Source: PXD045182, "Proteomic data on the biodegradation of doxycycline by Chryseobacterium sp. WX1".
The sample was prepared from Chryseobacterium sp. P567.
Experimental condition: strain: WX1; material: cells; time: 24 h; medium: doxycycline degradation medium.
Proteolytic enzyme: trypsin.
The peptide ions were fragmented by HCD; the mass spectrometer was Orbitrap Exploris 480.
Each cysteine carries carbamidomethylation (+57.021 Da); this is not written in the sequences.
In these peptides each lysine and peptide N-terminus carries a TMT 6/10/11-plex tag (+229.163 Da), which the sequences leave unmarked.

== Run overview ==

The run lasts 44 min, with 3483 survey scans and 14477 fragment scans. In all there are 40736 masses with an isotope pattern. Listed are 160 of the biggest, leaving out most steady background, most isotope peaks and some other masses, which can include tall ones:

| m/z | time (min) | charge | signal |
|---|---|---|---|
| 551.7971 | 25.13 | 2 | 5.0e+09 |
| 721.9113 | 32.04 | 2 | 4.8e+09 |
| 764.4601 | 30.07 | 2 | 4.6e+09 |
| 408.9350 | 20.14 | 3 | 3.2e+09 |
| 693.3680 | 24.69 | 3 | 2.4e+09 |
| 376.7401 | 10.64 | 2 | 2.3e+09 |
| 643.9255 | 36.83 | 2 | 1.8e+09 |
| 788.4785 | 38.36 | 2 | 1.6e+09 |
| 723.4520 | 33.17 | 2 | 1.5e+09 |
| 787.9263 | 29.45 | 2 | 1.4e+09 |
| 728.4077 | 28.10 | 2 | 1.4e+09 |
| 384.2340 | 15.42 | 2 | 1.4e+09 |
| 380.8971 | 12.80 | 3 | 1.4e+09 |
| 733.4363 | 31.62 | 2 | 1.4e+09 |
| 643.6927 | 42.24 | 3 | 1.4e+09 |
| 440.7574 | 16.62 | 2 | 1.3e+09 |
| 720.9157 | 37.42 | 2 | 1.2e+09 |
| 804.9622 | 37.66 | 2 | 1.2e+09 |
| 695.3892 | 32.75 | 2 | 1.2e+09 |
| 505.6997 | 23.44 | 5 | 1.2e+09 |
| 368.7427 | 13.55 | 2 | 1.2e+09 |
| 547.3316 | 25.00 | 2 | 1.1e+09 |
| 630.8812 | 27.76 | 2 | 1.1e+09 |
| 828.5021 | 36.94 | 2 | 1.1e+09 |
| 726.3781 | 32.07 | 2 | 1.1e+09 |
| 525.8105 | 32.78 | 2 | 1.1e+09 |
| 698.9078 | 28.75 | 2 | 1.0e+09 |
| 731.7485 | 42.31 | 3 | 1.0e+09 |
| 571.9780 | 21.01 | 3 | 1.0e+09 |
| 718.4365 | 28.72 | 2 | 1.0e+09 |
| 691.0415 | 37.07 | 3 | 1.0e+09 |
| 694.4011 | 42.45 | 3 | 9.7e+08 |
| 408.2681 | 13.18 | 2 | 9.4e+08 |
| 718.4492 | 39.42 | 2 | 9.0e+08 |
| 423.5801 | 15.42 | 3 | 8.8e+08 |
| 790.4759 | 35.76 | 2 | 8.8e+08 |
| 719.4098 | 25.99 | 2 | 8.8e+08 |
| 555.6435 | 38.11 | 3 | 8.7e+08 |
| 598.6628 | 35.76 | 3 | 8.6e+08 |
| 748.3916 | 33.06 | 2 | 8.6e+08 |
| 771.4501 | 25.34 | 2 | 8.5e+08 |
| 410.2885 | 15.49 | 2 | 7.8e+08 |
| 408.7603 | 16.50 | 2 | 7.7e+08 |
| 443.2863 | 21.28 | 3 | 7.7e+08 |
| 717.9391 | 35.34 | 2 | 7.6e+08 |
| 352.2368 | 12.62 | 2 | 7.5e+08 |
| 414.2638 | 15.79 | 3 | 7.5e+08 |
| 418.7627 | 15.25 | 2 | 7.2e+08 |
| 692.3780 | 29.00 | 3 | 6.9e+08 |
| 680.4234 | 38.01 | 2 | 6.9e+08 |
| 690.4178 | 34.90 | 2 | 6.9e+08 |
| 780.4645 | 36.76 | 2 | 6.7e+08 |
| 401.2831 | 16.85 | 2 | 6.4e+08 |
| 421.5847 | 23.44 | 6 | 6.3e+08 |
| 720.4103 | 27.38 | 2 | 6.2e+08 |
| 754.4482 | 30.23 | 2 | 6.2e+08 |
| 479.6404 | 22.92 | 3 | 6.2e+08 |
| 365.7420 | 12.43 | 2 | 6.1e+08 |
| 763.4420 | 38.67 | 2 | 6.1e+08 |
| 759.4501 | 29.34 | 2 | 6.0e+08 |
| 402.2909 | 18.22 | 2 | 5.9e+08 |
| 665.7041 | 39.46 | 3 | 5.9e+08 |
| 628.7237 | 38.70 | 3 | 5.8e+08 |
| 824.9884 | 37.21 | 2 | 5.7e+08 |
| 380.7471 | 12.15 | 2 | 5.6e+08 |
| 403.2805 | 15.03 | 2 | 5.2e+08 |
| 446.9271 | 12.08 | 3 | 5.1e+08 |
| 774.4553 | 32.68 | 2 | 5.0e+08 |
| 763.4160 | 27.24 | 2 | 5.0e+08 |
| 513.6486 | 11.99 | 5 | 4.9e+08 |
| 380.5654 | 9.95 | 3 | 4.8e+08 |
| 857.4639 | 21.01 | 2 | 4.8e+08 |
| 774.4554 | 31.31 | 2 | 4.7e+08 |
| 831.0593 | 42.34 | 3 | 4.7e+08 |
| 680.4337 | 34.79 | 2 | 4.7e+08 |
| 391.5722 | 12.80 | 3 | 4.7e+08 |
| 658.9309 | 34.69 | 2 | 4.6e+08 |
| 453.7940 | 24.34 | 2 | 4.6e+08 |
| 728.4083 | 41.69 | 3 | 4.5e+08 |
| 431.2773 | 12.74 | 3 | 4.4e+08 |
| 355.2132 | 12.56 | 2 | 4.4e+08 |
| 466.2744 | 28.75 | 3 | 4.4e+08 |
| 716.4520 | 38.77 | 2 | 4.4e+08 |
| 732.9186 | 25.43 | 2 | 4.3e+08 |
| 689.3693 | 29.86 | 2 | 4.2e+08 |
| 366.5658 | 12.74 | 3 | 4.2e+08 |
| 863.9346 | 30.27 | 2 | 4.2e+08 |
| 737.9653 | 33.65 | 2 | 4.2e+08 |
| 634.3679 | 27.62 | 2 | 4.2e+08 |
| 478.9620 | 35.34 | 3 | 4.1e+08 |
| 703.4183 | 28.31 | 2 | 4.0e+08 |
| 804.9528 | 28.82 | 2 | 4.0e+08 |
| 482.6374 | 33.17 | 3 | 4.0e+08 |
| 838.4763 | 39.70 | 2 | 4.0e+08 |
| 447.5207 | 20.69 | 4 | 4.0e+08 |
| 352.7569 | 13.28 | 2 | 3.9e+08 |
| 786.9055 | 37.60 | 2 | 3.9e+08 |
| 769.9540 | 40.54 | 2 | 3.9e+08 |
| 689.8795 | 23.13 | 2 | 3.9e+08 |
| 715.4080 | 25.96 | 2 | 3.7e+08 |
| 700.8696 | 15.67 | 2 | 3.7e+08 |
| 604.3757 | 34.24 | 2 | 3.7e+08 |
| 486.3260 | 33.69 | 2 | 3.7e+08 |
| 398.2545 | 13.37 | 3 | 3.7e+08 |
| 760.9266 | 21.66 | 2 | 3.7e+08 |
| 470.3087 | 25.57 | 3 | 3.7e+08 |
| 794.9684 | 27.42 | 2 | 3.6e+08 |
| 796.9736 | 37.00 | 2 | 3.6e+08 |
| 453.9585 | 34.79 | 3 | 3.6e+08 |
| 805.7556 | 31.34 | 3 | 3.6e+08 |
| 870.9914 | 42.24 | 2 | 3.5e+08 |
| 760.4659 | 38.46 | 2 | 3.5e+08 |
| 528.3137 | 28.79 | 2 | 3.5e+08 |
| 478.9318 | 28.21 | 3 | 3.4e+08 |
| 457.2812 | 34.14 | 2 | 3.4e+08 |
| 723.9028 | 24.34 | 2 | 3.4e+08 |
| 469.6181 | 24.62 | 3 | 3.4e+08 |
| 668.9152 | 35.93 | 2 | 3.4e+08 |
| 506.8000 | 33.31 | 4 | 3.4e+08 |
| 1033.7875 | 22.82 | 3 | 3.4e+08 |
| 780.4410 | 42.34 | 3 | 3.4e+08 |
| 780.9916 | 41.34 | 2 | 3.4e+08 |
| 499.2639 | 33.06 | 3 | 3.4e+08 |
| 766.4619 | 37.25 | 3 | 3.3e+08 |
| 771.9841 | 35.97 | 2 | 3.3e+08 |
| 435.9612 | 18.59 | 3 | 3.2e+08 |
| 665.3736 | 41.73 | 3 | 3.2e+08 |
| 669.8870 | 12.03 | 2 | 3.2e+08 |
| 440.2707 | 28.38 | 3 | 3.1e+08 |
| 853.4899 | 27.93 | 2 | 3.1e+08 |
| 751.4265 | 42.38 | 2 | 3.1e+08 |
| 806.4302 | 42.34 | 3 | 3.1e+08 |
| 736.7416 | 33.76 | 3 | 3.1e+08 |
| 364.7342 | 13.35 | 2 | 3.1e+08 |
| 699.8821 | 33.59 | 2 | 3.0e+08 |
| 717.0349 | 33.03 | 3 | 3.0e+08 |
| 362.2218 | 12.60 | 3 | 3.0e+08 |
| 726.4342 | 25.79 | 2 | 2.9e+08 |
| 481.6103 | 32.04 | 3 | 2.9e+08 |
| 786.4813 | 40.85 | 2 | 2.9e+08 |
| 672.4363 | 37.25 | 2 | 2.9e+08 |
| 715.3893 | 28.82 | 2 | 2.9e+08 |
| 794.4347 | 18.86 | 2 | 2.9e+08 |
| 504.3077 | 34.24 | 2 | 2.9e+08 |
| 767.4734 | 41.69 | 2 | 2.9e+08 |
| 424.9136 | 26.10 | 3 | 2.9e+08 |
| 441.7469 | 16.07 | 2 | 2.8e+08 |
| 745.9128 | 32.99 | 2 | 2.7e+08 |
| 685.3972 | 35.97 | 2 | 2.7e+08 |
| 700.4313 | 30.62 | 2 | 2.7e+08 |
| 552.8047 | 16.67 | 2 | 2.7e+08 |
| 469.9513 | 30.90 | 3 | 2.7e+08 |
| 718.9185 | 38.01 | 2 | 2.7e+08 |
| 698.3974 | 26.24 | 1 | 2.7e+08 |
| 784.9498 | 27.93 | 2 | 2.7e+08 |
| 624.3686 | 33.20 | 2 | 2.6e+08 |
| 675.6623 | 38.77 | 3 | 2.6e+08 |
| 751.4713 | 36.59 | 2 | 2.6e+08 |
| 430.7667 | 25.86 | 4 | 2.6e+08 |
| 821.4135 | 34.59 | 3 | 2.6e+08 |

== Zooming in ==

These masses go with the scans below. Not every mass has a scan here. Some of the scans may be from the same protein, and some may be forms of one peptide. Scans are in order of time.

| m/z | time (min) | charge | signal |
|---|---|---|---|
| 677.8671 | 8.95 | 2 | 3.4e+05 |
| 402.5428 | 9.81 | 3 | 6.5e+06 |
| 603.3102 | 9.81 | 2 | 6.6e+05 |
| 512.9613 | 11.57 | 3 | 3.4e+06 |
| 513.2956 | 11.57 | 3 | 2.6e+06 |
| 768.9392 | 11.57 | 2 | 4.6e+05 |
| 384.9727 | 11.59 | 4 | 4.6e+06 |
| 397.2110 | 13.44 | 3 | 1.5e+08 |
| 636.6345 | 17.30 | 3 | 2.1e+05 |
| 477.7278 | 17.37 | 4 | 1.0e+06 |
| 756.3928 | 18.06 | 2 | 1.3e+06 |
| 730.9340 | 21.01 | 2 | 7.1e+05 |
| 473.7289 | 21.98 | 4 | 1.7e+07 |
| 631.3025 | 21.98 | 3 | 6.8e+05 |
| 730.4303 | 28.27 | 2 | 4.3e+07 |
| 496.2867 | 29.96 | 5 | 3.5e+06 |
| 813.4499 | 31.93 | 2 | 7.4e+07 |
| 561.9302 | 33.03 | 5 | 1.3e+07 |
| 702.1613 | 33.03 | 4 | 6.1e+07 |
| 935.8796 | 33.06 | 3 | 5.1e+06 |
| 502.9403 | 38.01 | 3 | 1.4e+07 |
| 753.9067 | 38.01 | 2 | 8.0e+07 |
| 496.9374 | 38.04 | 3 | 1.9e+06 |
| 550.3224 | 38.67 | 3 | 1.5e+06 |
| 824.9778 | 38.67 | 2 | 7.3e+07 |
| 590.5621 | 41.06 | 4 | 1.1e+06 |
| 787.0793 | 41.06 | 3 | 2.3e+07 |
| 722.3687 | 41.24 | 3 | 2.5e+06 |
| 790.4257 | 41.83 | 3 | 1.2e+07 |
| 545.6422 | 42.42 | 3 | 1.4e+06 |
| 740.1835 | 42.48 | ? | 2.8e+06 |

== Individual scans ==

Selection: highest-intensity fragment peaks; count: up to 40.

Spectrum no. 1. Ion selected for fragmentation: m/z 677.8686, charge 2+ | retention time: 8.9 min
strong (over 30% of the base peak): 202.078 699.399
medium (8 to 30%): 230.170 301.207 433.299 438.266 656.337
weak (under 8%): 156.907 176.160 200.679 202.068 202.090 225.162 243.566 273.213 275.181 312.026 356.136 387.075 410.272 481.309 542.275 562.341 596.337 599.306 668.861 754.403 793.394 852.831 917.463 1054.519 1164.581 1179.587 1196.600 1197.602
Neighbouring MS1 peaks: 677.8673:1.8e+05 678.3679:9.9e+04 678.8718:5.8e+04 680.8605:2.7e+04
Hits: not identified

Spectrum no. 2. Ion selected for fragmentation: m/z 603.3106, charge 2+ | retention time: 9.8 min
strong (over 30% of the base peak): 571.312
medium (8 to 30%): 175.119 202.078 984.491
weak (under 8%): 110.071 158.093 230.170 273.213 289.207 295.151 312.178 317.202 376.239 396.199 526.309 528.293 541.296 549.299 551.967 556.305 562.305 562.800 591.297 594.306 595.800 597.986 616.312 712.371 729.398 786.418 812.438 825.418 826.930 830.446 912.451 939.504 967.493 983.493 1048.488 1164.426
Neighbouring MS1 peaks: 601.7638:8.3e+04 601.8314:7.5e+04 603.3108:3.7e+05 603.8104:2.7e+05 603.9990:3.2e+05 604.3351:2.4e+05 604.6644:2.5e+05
Hits:
* SSM[+15.9949]ELTHR - very high, 99%
Annotated peaks: 571.312 is prec-CH4SO++, 175.119 is y1, 110.071 is imm(H), 230.170 is tag ion, 830.446 is b6-CH4SO, 526.309 is y4, 616.312 is b4-CH4SO, 376.239 is a2, 729.398 is b5-CH4SO, 312.178 is y2, 158.093 is y1-NH3, 295.151 is y2-NH3, 317.202 is b1, 289.207 is a1, 594.306 is prec-H2O++, 396.199 is y3-NH3, 825.418 is y7-CH4SO

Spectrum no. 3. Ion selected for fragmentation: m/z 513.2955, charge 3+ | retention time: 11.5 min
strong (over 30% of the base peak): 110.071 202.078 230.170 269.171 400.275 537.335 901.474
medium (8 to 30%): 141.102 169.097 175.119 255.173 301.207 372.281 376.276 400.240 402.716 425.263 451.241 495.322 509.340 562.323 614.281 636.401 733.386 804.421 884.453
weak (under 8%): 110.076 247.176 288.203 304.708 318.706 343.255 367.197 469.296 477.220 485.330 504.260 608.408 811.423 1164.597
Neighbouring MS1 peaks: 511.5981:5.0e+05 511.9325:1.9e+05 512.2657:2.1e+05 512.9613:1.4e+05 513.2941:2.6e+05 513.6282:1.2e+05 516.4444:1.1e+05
Hits:
* AVHVPAGNHHIR as its M+1 isotope - very high, 99%
Annotated peaks: 110.071 is imm(H), 400.275 is b2, 537.335 is b3, 901.474 is y8, 230.170 is tag ion, 269.171 is b3++, 301.207 is b1, 733.386 is y6, 509.340 is a3, 804.421 is y7, 451.241 is y8++, 175.119 is y1, 636.401 is b4, 402.716 is y7++, 141.102 is int PA-CO, 372.281 is a2, 884.453 is y8-NH3, 425.263 is y3, 169.097 is int PA, 562.323 is y4, 614.281 is int PAGNHH, 318.706 is b4++, 288.203 is y2, 608.408 is a4, 477.220 is int PAGNH, 367.197 is y6++

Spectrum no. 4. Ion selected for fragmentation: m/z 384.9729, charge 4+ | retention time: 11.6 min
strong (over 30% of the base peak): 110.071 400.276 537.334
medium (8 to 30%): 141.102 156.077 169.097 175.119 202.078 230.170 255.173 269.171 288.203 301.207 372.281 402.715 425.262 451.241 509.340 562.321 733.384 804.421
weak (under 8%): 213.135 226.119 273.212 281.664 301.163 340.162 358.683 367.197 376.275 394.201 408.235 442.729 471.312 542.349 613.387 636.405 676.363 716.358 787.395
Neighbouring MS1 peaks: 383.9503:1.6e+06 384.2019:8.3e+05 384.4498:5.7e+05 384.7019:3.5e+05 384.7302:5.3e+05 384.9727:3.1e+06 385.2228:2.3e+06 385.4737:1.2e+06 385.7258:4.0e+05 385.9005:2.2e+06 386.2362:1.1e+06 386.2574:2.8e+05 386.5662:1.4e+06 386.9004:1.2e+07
Hits:
* AVHVPAGNHHIR - very high, 99%
Annotated peaks: 110.071 is imm(H), 400.276 is b2, 537.334 is b3, 269.171 is b3++, 804.421 is y7, 301.207 is b1, 451.241 is y8++, 141.102 is int PA-CO, 425.262 is y3, 402.715 is y7++, 733.384 is y6, 175.119 is y1, 288.203 is y2, 372.281 is a2, 509.340 is a3, 562.321 is y4, 169.097 is int PA, 230.170 is tag ion, 367.197 is y6++, 281.664 is y4++, 394.201 is y7-NH3++, 213.135 is y3++, 787.395 is y7-NH3, 442.729 is y8-NH3++, 716.358 is y6-NH3, 358.683 is y6-NH3++, 301.163 is y8+++, 273.212 is a1, 226.119 is int PAG, 636.405 is b4, 340.162 is int PAGN, 676.363 is y5, 408.235 is y3-NH3

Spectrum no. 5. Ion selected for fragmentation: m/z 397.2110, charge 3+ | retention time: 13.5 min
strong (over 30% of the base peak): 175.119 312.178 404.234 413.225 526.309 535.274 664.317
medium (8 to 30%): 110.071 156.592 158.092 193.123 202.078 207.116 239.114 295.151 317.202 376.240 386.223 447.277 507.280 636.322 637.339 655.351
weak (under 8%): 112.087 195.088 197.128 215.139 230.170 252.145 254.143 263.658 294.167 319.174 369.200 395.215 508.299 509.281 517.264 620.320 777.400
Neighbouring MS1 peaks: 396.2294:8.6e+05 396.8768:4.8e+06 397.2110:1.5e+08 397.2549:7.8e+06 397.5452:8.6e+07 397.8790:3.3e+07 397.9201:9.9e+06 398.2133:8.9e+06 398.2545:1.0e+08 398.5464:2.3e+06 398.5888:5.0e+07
Compared with scan 2, the neutral mass is about 16.00 Da lighter. The peaks in common include scan 2's b1, y1, y2 and y4.
Hits:
* SSMELTHR - very high, 99%
Annotated peaks: 404.234 is b2, 413.225 is y3, 664.317 is b4, 535.274 is b3, 175.119 is y1, 526.309 is y4, 312.178 is y2, 507.280 is a3, 636.322 is a4, 655.351 is y5, 110.071 is imm(H), 376.240 is a2, 637.339 is y5-H2O, 317.202 is b1, 239.114 is int TH, 386.223 is b2-H2O, 156.592 is y2++, 207.116 is y3++, 295.151 is y2-NH3, 158.092 is y1-NH3, 230.170 is tag ion, 777.400 is b5, 319.174 is y5-H2O++, 508.299 is y4-H2O, 517.264 is b3-H2O, 395.215 is y3-H2O, 112.087 is imm(R-NH3), 215.139 is int LT, 294.167 is y2-H2O, 197.128 is int LT-H2O, 509.281 is y4-NH3, 263.658 is y4++

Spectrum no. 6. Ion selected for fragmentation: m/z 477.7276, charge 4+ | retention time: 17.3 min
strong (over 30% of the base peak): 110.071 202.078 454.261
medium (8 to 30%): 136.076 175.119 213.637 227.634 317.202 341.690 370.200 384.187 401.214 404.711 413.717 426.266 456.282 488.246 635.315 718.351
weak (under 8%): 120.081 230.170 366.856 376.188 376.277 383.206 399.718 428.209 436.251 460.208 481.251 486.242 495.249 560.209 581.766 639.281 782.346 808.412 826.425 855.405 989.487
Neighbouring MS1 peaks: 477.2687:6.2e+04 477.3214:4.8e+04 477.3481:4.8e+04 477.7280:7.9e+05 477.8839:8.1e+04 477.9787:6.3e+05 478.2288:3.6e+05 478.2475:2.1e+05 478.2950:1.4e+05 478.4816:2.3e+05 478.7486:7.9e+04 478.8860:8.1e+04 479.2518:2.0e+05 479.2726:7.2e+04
Hits:
* SHIDGSYHM[+15.9949]FSPER - very high, 99%
Annotated peaks: 110.071 is imm(H), 454.261 is b2, 718.351 is y6-CH4SO, 635.315 is y5, 136.076 is imm(Y), 404.711 is b6-H2O++, 175.119 is y1, 401.214 is y3, 488.246 is y4, 413.717 is b6++, 317.202 is b1, 426.266 is a2, 227.634 is b2++, 341.690 is b4++, 370.200 is b5++, 384.187 is y3-NH3, 428.209 is y7-CH4SO++, 230.170 is tag ion, 826.425 is b6, 376.188 is b8+++, 808.412 is b6-H2O, 989.487 is b7, 855.405 is y7-CH4SO, 486.242 is b7-H2O++, 120.081 is imm(F), 436.251 is b2-H2O, 383.206 is y3-H2O, 782.346 is y6, 495.249 is b7++, 460.208 is y7++

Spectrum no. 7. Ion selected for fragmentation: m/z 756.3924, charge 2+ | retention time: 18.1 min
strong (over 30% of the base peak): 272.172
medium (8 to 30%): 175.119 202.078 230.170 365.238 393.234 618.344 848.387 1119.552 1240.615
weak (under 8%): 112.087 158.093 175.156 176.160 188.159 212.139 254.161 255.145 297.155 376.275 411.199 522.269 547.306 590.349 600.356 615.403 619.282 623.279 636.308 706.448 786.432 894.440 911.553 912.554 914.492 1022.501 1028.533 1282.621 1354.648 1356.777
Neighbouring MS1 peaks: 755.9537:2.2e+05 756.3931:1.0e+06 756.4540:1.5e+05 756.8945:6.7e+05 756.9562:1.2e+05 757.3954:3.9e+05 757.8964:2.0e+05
Hits:
* YPGAPAQNPDPR - very high, 99%
Annotated peaks: 272.172 is y2, 230.170 is tag ion, 393.234 is b1, 1240.615 is b10, 1119.552 is y11, 365.238 is a1, 618.344 is b4, 175.119 is y1, 255.145 is y2-NH3, 623.279 is int PAQNPD, 1028.533 is b8, 590.349 is a4, 547.306 is b3, 894.440 is y8, 297.155 is int PAQ, 411.199 is int PAQN, 914.492 is b7, 254.161 is y2-H2O, 522.269 is int PGAPAQ, 786.432 is b6, 1022.501 is y10, 158.093 is y1-NH3, 112.087 is imm(R-NH3)

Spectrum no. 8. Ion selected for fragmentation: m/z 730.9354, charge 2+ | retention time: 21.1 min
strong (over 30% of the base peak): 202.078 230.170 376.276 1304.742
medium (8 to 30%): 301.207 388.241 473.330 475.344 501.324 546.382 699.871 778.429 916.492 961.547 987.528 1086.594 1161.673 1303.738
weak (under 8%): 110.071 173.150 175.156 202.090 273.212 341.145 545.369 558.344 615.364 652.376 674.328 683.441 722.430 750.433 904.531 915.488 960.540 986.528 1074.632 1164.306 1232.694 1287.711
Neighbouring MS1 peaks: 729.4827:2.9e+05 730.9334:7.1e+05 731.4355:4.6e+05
Hits:
* ASIGGYHAVK - very high, 99%
Annotated peaks: 230.170 is tag ion, 376.276 is y1, 473.330 is a3, 388.241 is b2, 301.207 is b1, 546.382 is y3, 475.344 is y2, 778.429 is b6, 501.324 is b3, 273.212 is a1, 110.071 is imm(H), 915.488 is b7, 960.540 is y7, 683.441 is y4, 986.528 is b8, 558.344 is b4, 615.364 is b5, 750.433 is a6

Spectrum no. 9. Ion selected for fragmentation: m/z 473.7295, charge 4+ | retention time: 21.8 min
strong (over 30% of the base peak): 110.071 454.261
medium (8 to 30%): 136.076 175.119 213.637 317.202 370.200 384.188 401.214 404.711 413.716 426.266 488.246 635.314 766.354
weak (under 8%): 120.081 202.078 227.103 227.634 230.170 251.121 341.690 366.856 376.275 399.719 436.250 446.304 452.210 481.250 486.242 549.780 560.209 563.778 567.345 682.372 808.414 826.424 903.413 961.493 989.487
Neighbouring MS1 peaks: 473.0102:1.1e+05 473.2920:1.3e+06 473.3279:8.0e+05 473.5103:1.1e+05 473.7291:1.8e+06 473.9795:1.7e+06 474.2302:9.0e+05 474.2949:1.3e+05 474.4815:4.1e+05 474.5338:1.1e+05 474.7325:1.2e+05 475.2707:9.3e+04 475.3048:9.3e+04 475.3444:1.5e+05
Compared with scan 6, the neutral mass is about 15.99 Da lighter. Recurring here: scan 6's b5++, b6, b6++, b7, y1, y3, y4 and y5. Shifted by that mass, divided by the ion's charge: scan 6's y6 to 766.354, y7++ to 452.210.
Hits:
* SHIDGSYHMFSPER - very high, 99%
Annotated peaks: 110.071 is imm(H), 454.261 is b2, 635.314 is y5, 136.076 is imm(Y), 766.354 is y6, 404.711 is b6-H2O++, 488.246 is y4, 175.119 is y1, 413.716 is b6++, 317.202 is b1, 401.214 is y3, 384.188 is y3-NH3, 426.266 is a2, 370.200 is b5++, 826.424 is b6, 341.690 is b4++, 230.170 is tag ion, 989.487 is b7, 808.414 is b6-H2O, 120.081 is imm(F), 227.634 is b2++, 903.413 is y7, 452.210 is y7++, 682.372 is b4, 486.242 is b7-H2O++, 961.493 is a7, 436.250 is b2-H2O, 563.778 is b8++, 567.345 is b3, 227.103 is int PE

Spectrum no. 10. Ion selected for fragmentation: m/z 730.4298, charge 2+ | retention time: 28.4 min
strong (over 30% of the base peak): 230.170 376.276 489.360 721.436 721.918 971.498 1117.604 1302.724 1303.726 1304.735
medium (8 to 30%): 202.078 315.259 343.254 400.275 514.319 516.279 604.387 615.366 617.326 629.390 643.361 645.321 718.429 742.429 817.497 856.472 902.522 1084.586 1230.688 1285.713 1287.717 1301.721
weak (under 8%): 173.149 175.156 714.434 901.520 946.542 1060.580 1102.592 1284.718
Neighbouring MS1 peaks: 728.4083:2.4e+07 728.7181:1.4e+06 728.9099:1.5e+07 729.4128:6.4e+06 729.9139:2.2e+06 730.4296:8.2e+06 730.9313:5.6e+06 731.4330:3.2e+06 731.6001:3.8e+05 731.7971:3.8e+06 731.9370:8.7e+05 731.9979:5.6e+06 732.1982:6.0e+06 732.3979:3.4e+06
Hits:
* IGNEVNDLK - very high, 99%
Annotated peaks: 230.170 is tag ion, 489.360 is y2, 971.498 is b7, 1117.604 is y8, 376.276 is y1, 721.918 is prec-NH3++, 643.361 is b4, 343.254 is b1, 315.259 is a1, 718.429 is y4, 742.429 is b5, 817.497 is y5, 1084.586 is b8, 615.366 is a4, 604.387 is y3, 400.275 is b2, 514.319 is b3, 856.472 is b6, 946.542 is y6, 1060.580 is y7, 714.434 is a5

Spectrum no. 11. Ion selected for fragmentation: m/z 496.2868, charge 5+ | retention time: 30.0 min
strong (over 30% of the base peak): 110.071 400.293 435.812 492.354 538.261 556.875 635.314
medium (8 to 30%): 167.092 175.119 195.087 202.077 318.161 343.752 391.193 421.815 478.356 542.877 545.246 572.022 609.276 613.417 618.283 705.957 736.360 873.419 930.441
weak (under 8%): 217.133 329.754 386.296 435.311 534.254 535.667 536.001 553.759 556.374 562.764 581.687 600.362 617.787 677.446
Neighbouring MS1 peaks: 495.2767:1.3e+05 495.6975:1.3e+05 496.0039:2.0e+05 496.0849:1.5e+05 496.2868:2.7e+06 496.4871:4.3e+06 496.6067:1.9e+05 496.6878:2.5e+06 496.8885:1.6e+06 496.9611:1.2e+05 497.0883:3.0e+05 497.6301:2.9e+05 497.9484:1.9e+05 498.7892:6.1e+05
Hits:
* KVIALELQGHGHTPFSER - very high, 99%
Annotated peaks: 556.875 is b6++, 435.812 is b4++, 492.354 is b5++, 110.071 is imm(H), 635.314 is y5, 400.293 is b3++, 538.261 is y4, 318.161 is y5++, 391.193 is y3, 195.087 is int GH, 175.119 is y1, 618.283 is y5-NH3, 343.752 is b2++, 930.441 is y8, 613.417 is b7++, 167.092 is int GH-CO, 736.360 is y6, 873.419 is y7, 705.957 is b9++, 617.787 is y11-H2O++, 536.001 is b11+++ M+1, 562.764 is y10++, 553.759 is y10-H2O++, 677.446 is b8++, 535.667 is b11+++, 534.254 is y9++

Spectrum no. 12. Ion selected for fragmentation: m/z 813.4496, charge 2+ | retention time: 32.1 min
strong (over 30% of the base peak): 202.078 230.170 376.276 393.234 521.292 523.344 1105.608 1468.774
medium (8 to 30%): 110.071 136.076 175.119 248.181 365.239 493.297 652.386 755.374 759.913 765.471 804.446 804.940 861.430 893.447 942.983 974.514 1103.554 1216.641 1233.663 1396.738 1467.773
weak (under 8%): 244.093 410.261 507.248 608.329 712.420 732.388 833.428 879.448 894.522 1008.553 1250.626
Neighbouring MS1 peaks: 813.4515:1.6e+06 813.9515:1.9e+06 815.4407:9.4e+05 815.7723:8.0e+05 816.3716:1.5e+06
Hits:
* YQPNELEFK - very high, 99%
Annotated peaks: 230.170 is tag ion, 1105.608 is y7, 521.292 is b2, 393.234 is b1, 523.344 is y2, 376.276 is y1, 1103.554 is b7, 493.297 is a2, 765.471 is y4, 652.386 is y3, 365.239 is a1, 861.430 is b5, 804.940 is prec-NH3++, 1233.663 is y8, 974.514 is b6, 1216.641 is y8-NH3, 804.446 is prec-H2O++, 136.076 is imm(Y), 1008.553 is y6, 732.388 is b4, 244.093 is int NE, 608.329 is y8-H2O++, 1250.626 is b8

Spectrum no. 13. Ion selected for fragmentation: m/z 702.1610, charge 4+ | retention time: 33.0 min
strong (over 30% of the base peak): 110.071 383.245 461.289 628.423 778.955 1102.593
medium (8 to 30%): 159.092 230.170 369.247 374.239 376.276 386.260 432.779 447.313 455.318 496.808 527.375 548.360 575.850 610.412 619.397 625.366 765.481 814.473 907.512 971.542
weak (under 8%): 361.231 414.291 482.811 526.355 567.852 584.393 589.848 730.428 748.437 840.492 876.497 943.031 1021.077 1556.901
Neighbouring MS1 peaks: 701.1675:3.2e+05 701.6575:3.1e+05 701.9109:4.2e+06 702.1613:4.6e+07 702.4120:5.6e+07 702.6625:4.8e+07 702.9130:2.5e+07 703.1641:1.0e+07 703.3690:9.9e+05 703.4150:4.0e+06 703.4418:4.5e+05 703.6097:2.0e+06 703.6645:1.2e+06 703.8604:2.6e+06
Hits:
* ALLTHVGAWAPKPEQEATAK - very high, 99%
Annotated peaks: 110.071 is imm(H), 778.955 is y10++, 628.423 is b4, 383.245 is b5++, 461.289 is b7++, 1102.593 is y8, 971.542 is y14++, 496.808 is b8++, 814.473 is y11++, 610.412 is b4-H2O, 230.170 is tag ion, 527.375 is b3, 374.239 is b5-H2O++, 625.366 is b10++, 907.512 is y12++, 765.481 is b5, 548.360 is y3, 159.092 is imm(W), 455.318 is int PK, 376.276 is y1, 619.397 is y4, 432.779 is b6++, 447.313 is y2, 414.291 is b2, 1021.077 is y15++, 589.848 is b9++, 730.428 is y9++, 876.497 is y6, 748.437 is y5, 1556.901 is y10, 943.031 is y13++, 526.355 is int APK

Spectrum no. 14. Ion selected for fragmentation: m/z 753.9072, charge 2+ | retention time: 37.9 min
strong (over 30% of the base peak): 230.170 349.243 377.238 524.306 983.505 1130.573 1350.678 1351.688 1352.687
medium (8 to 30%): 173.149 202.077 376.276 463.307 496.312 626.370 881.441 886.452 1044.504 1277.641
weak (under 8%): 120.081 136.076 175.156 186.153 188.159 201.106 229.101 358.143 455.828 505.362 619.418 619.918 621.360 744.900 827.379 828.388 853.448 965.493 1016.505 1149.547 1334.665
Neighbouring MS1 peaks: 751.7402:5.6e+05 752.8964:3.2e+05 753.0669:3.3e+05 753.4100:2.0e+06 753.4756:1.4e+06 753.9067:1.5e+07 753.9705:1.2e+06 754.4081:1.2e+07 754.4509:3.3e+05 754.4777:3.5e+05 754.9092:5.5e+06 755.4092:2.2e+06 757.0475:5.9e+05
Hits:
* FFPMEYSK - very high, 99%
Annotated peaks: 230.170 is tag ion, 983.505 is y6, 377.238 is b1, 524.306 is b2, 1130.573 is y7, 349.243 is a1, 626.370 is y3, 496.312 is a2, 463.307 is y2, 376.276 is y1, 881.441 is b5, 886.452 is y5, 1044.504 is b6, 358.143 is int PME, 853.448 is a5, 120.081 is imm(F), 201.106 is int PM-CO, 136.076 is imm(Y), 229.101 is int PM, 965.493 is y6-H2O, 744.900 is prec-H2O++, 1016.505 is a6, 621.360 is b3

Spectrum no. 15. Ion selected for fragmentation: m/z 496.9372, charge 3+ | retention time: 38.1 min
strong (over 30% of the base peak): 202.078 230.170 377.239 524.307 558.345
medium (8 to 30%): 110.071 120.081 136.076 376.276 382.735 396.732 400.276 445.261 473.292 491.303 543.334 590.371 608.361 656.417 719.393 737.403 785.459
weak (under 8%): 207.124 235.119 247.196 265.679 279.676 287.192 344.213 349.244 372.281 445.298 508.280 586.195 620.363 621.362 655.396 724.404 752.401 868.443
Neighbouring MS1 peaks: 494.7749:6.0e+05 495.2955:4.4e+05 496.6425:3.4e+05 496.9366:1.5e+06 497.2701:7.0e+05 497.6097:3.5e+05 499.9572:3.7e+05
Against scan 14, the neutral mass is about 18.01 Da lighter. The peaks in common include that scan's b1, b2, b3 and y1. Shifted by that mass: that scan's y2 to 445.298, y3 to 608.361, y5 to 868.443.
Hits:
* FFPMEYS[-18.0106]K - high, 90%
Annotated peaks: 524.307 is b2, 377.239 is b1, 230.170 is tag ion, 376.276 is y1, 608.361 is y3, 737.403 is y4, 136.076 is imm(Y), 120.081 is imm(F), 719.393 is y4-H2O, 752.401 is b4, 445.298 is y2, 724.404 is a4, 621.362 is b3, 349.244 is a1, 868.443 is y5

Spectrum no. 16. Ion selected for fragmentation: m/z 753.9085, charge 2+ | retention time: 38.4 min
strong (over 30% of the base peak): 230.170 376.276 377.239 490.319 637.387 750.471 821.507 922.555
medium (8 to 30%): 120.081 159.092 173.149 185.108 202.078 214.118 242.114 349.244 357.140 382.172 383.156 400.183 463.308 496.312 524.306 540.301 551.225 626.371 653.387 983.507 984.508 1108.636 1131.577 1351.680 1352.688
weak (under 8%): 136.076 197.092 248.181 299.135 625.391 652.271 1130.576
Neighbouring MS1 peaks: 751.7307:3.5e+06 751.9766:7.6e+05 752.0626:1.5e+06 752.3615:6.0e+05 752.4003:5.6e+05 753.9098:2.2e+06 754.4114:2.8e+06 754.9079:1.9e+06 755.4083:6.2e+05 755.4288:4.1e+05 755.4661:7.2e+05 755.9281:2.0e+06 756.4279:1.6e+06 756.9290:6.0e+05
The same precursor as scan 14. The peaks in common include scan 14's b1, b2, y1, y2, y3, y6 and y7.
Hits:
* FFPMEYSK - very high, 99%
Annotated peaks: 230.170 is tag ion, 376.276 is y1, 377.239 is b1, 983.507 is y6, 524.306 is b2, 349.244 is a1, 496.312 is a2, 626.371 is y3, 463.308 is y2, 120.081 is imm(F), 136.076 is imm(Y), 1130.576 is y7

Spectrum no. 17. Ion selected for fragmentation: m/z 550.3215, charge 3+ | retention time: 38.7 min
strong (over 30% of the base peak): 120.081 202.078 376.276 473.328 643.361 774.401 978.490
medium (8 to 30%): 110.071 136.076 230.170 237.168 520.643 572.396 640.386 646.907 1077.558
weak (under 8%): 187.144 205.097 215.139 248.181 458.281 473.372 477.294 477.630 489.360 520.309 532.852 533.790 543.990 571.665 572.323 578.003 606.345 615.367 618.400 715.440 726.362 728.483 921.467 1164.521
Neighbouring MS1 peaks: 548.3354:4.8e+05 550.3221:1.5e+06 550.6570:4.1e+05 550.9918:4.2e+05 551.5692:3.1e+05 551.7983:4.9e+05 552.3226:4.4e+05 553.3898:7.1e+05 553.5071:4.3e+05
Hits:
* LDGGAMFGVVPK - very high, 99%
Annotated peaks: 473.328 is y2, 120.081 is imm(F), 978.490 is b8, 774.401 is b6, 643.361 is b5, 376.276 is y1, 237.168 is y2++, 230.170 is tag ion, 1077.558 is b9, 572.396 is y3, 572.323 is b4, 921.467 is b7, 615.367 is a5, 458.281 is b2, 205.097 is int FG, 728.483 is y5

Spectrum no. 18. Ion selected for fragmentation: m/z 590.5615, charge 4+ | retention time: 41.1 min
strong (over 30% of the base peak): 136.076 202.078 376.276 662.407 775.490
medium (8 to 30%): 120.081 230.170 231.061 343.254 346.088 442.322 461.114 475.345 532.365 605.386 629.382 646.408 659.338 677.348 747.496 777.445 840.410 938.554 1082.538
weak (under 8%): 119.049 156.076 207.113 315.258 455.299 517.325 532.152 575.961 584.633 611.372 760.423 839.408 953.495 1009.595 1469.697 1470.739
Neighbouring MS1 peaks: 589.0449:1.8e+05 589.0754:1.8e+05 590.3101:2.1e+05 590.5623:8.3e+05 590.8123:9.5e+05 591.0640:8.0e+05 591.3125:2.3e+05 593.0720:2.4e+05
Hits:
* IVYGLYADDDDLMNGVK - very high, 99%
Annotated peaks: 136.076 is imm(Y), 376.276 is y1, 662.407 is b4, 775.490 is b5, 532.365 is y3, 646.408 is y4, 230.170 is tag ion, 840.410 is y13-H2O++, 442.322 is b2, 938.554 is b6, 343.254 is b1, 605.386 is b3, 475.345 is y2, 346.088 is int DDD, 747.496 is a5, 629.382 is y4-NH3, 231.061 is int DD, 777.445 is y5, 461.114 is int DDDD, 760.423 is y5-NH3, 315.258 is a1, 1469.697 is b11, 1009.595 is b7

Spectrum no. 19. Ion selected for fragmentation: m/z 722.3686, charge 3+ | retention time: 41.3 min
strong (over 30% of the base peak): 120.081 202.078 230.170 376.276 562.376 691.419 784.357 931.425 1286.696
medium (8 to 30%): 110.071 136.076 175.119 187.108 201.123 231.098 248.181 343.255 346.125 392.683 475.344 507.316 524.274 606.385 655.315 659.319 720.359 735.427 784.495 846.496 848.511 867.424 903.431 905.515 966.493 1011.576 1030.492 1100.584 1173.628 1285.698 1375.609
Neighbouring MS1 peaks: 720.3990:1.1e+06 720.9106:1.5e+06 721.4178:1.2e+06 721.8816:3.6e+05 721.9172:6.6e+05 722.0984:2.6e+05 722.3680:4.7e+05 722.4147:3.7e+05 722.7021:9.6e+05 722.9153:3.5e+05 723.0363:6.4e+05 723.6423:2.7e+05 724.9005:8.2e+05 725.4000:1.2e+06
Hits:
* FM[+15.9949]MEFVTEDVESVK - high, 95%
Annotated peaks: 376.276 is y1, 230.170 is tag ion, 931.425 is b5, 562.376 is y3, 691.419 is y4, 784.357 is b4, 120.081 is imm(F), 475.344 is y2, 1030.492 is b6, 346.125 is int TED, 867.424 is b5-CH4SO, 720.359 is b4-CH4SO, 1375.609 is b9, 655.315 is b3, 231.098 is int TE, 524.274 is b2, 187.108 is int SV, 903.431 is a5, 966.493 is b6-CH4SO, 201.123 is int VT, 905.515 is y6

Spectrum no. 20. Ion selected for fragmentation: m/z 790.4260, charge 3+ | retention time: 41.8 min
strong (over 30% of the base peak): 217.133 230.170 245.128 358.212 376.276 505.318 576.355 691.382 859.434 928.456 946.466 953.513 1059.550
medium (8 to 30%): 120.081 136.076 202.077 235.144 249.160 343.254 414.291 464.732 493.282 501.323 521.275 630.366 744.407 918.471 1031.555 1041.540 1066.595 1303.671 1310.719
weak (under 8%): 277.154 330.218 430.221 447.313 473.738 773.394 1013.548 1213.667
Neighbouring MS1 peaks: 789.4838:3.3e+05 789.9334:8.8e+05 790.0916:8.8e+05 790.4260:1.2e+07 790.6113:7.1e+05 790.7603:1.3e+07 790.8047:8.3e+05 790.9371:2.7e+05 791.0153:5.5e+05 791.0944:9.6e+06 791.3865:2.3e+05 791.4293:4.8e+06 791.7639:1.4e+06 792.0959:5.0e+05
Hits:
* LASENDSIPFLYVDAEK - very high, 99%
Annotated peaks: 946.466 is b7, 691.382 is y4, 245.128 is int PF, 1059.550 is b8, 217.133 is int PF-CO, 576.355 is y3, 928.456 is b7-H2O, 358.212 is int IPF, 376.276 is y1, 953.513 is y6, 859.434 is b6, 505.318 is y2, 230.170 is tag ion, 1031.555 is a8, 1310.719 is y9, 1041.540 is b8-H2O, 136.076 is imm(Y), 521.275 is int PFLY, 630.366 is b4, 1066.595 is y7, 414.291 is b2, 501.323 is b3, 744.407 is b5, 343.254 is b1, 120.081 is imm(F), 918.471 is a7, 1303.671 is b10, 249.160 is int LY-CO, 277.154 is int LY, 1213.667 is y8

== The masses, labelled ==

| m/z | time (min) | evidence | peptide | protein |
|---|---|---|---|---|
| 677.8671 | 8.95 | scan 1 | unknown | - |
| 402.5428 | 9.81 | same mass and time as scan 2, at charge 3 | SSM[+15.9949]ELTHR | tgt |
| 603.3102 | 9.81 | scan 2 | SSM[+15.9949]ELTHR | tgt |
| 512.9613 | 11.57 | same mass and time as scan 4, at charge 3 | AVHVPAGNHHIR | YfhO family protein (A0A411DJ04) |
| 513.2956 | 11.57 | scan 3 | AVHVPAGNHHIR as its M+1 isotope | YfhO family protein (A0A411DJ04) |
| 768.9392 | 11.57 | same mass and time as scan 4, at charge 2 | AVHVPAGNHHIR | YfhO family protein (A0A411DJ04) |
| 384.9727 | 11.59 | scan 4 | AVHVPAGNHHIR | YfhO family protein (A0A411DJ04) |
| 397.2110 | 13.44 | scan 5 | SSMELTHR | tgt |
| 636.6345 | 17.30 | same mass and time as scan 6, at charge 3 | SHIDGSYHM[+15.9949]FSPER | tgt |
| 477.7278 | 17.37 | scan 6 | SHIDGSYHM[+15.9949]FSPER | tgt |
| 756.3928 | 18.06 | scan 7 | YPGAPAQNPDPR | DUF3341 domain-containing protein (A0A1Z3W6S6) |
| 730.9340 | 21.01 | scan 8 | ASIGGYHAVK | YfhO family protein (A0A411DJ04) |
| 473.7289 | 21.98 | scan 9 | SHIDGSYHMFSPER | tgt |
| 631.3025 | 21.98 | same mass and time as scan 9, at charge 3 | SHIDGSYHMFSPER | tgt |
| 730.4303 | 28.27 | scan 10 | IGNEVNDLK | Aminotransferase class I/II-fold pyridoxal phosphate-dependent enzyme (A0A411DN26) |
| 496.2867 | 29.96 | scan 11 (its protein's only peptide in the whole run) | KVIALELQGHGHTPFSER | Alpha/beta hydrolase (A0A411DT76) (rests on one peptide) |
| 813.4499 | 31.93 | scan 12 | YQPNELEFK | YfhO family protein (A0A411DJ04) |
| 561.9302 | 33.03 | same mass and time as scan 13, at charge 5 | ALLTHVGAWAPKPEQEATAK | Aminotransferase class I/II-fold pyridoxal phosphate-dependent enzyme (A0A411DN26) |
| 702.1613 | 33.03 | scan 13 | ALLTHVGAWAPKPEQEATAK | Aminotransferase class I/II-fold pyridoxal phosphate-dependent enzyme (A0A411DN26) |
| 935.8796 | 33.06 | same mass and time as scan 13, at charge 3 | ALLTHVGAWAPKPEQEATAK | Aminotransferase class I/II-fold pyridoxal phosphate-dependent enzyme (A0A411DN26) |
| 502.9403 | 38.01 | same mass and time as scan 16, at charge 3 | FFPMEYSK | Alcaligin biosynthesis protein (A0A411DMM4) |
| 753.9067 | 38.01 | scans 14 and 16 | FFPMEYSK | Alcaligin biosynthesis protein (A0A411DMM4) |
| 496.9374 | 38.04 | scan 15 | FFPMEYS[-18.0106]K | Alcaligin biosynthesis protein (A0A411DMM4) |
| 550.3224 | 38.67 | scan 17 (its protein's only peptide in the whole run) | LDGGAMFGVVPK | MBL fold metallo-hydrolase (A0A411DI21) (rests on one peptide) |
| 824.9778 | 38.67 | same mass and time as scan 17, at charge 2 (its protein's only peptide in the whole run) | LDGGAMFGVVPK | MBL fold metallo-hydrolase (A0A411DI21) (rests on one peptide) |
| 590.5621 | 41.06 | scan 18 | IVYGLYADDDDLMNGVK | DUF3341 domain-containing protein (A0A1Z3W6S6) |
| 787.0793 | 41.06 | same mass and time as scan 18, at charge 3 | IVYGLYADDDDLMNGVK | DUF3341 domain-containing protein (A0A1Z3W6S6) |
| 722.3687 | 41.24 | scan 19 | FM[+15.9949]MEFVTEDVESVK | DUF3341 domain-containing protein (A0A1Z3W6S6) |
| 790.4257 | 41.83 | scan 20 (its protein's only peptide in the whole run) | LASENDSIPFLYVDAEK | Thioredoxin (A0A411DT56) (rests on one peptide) |
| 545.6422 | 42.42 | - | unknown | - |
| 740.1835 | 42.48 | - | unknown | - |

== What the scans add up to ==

- Scans 2, 5, 6 and 9: 2 peptides of Queuine tRNA-ribosyltransferase (tgt, A0A1Z3W6U7, Chryseobacterium indologenes). These scans cover residues 116-129 and 160-167 of its 376 residues.
- Scans 3, 4, 8 and 12: 3 peptides of YfhO family protein (EU348_03905, A0A411DJ04, Chryseobacterium indologenes). These scans cover residues 623-632, 740-748 and 788-799 of its 846 residues.
- Scans 7, 18 and 19: 3 peptides of DUF3341 domain-containing protein (EG352_15720, A0A1Z3W6S6, Chryseobacterium indologenes). These scans cover residues 6-22, 127-138 and 144-157 of its 173 residues.
- Scans 10 and 13: 2 peptides of Aminotransferase class I/II-fold pyridoxal phosphate-dependent enzyme (EU348_11375, A0A411DN26, Chryseobacterium indologenes). These scans cover residues 18-26 and 270-289 of its 417 residues.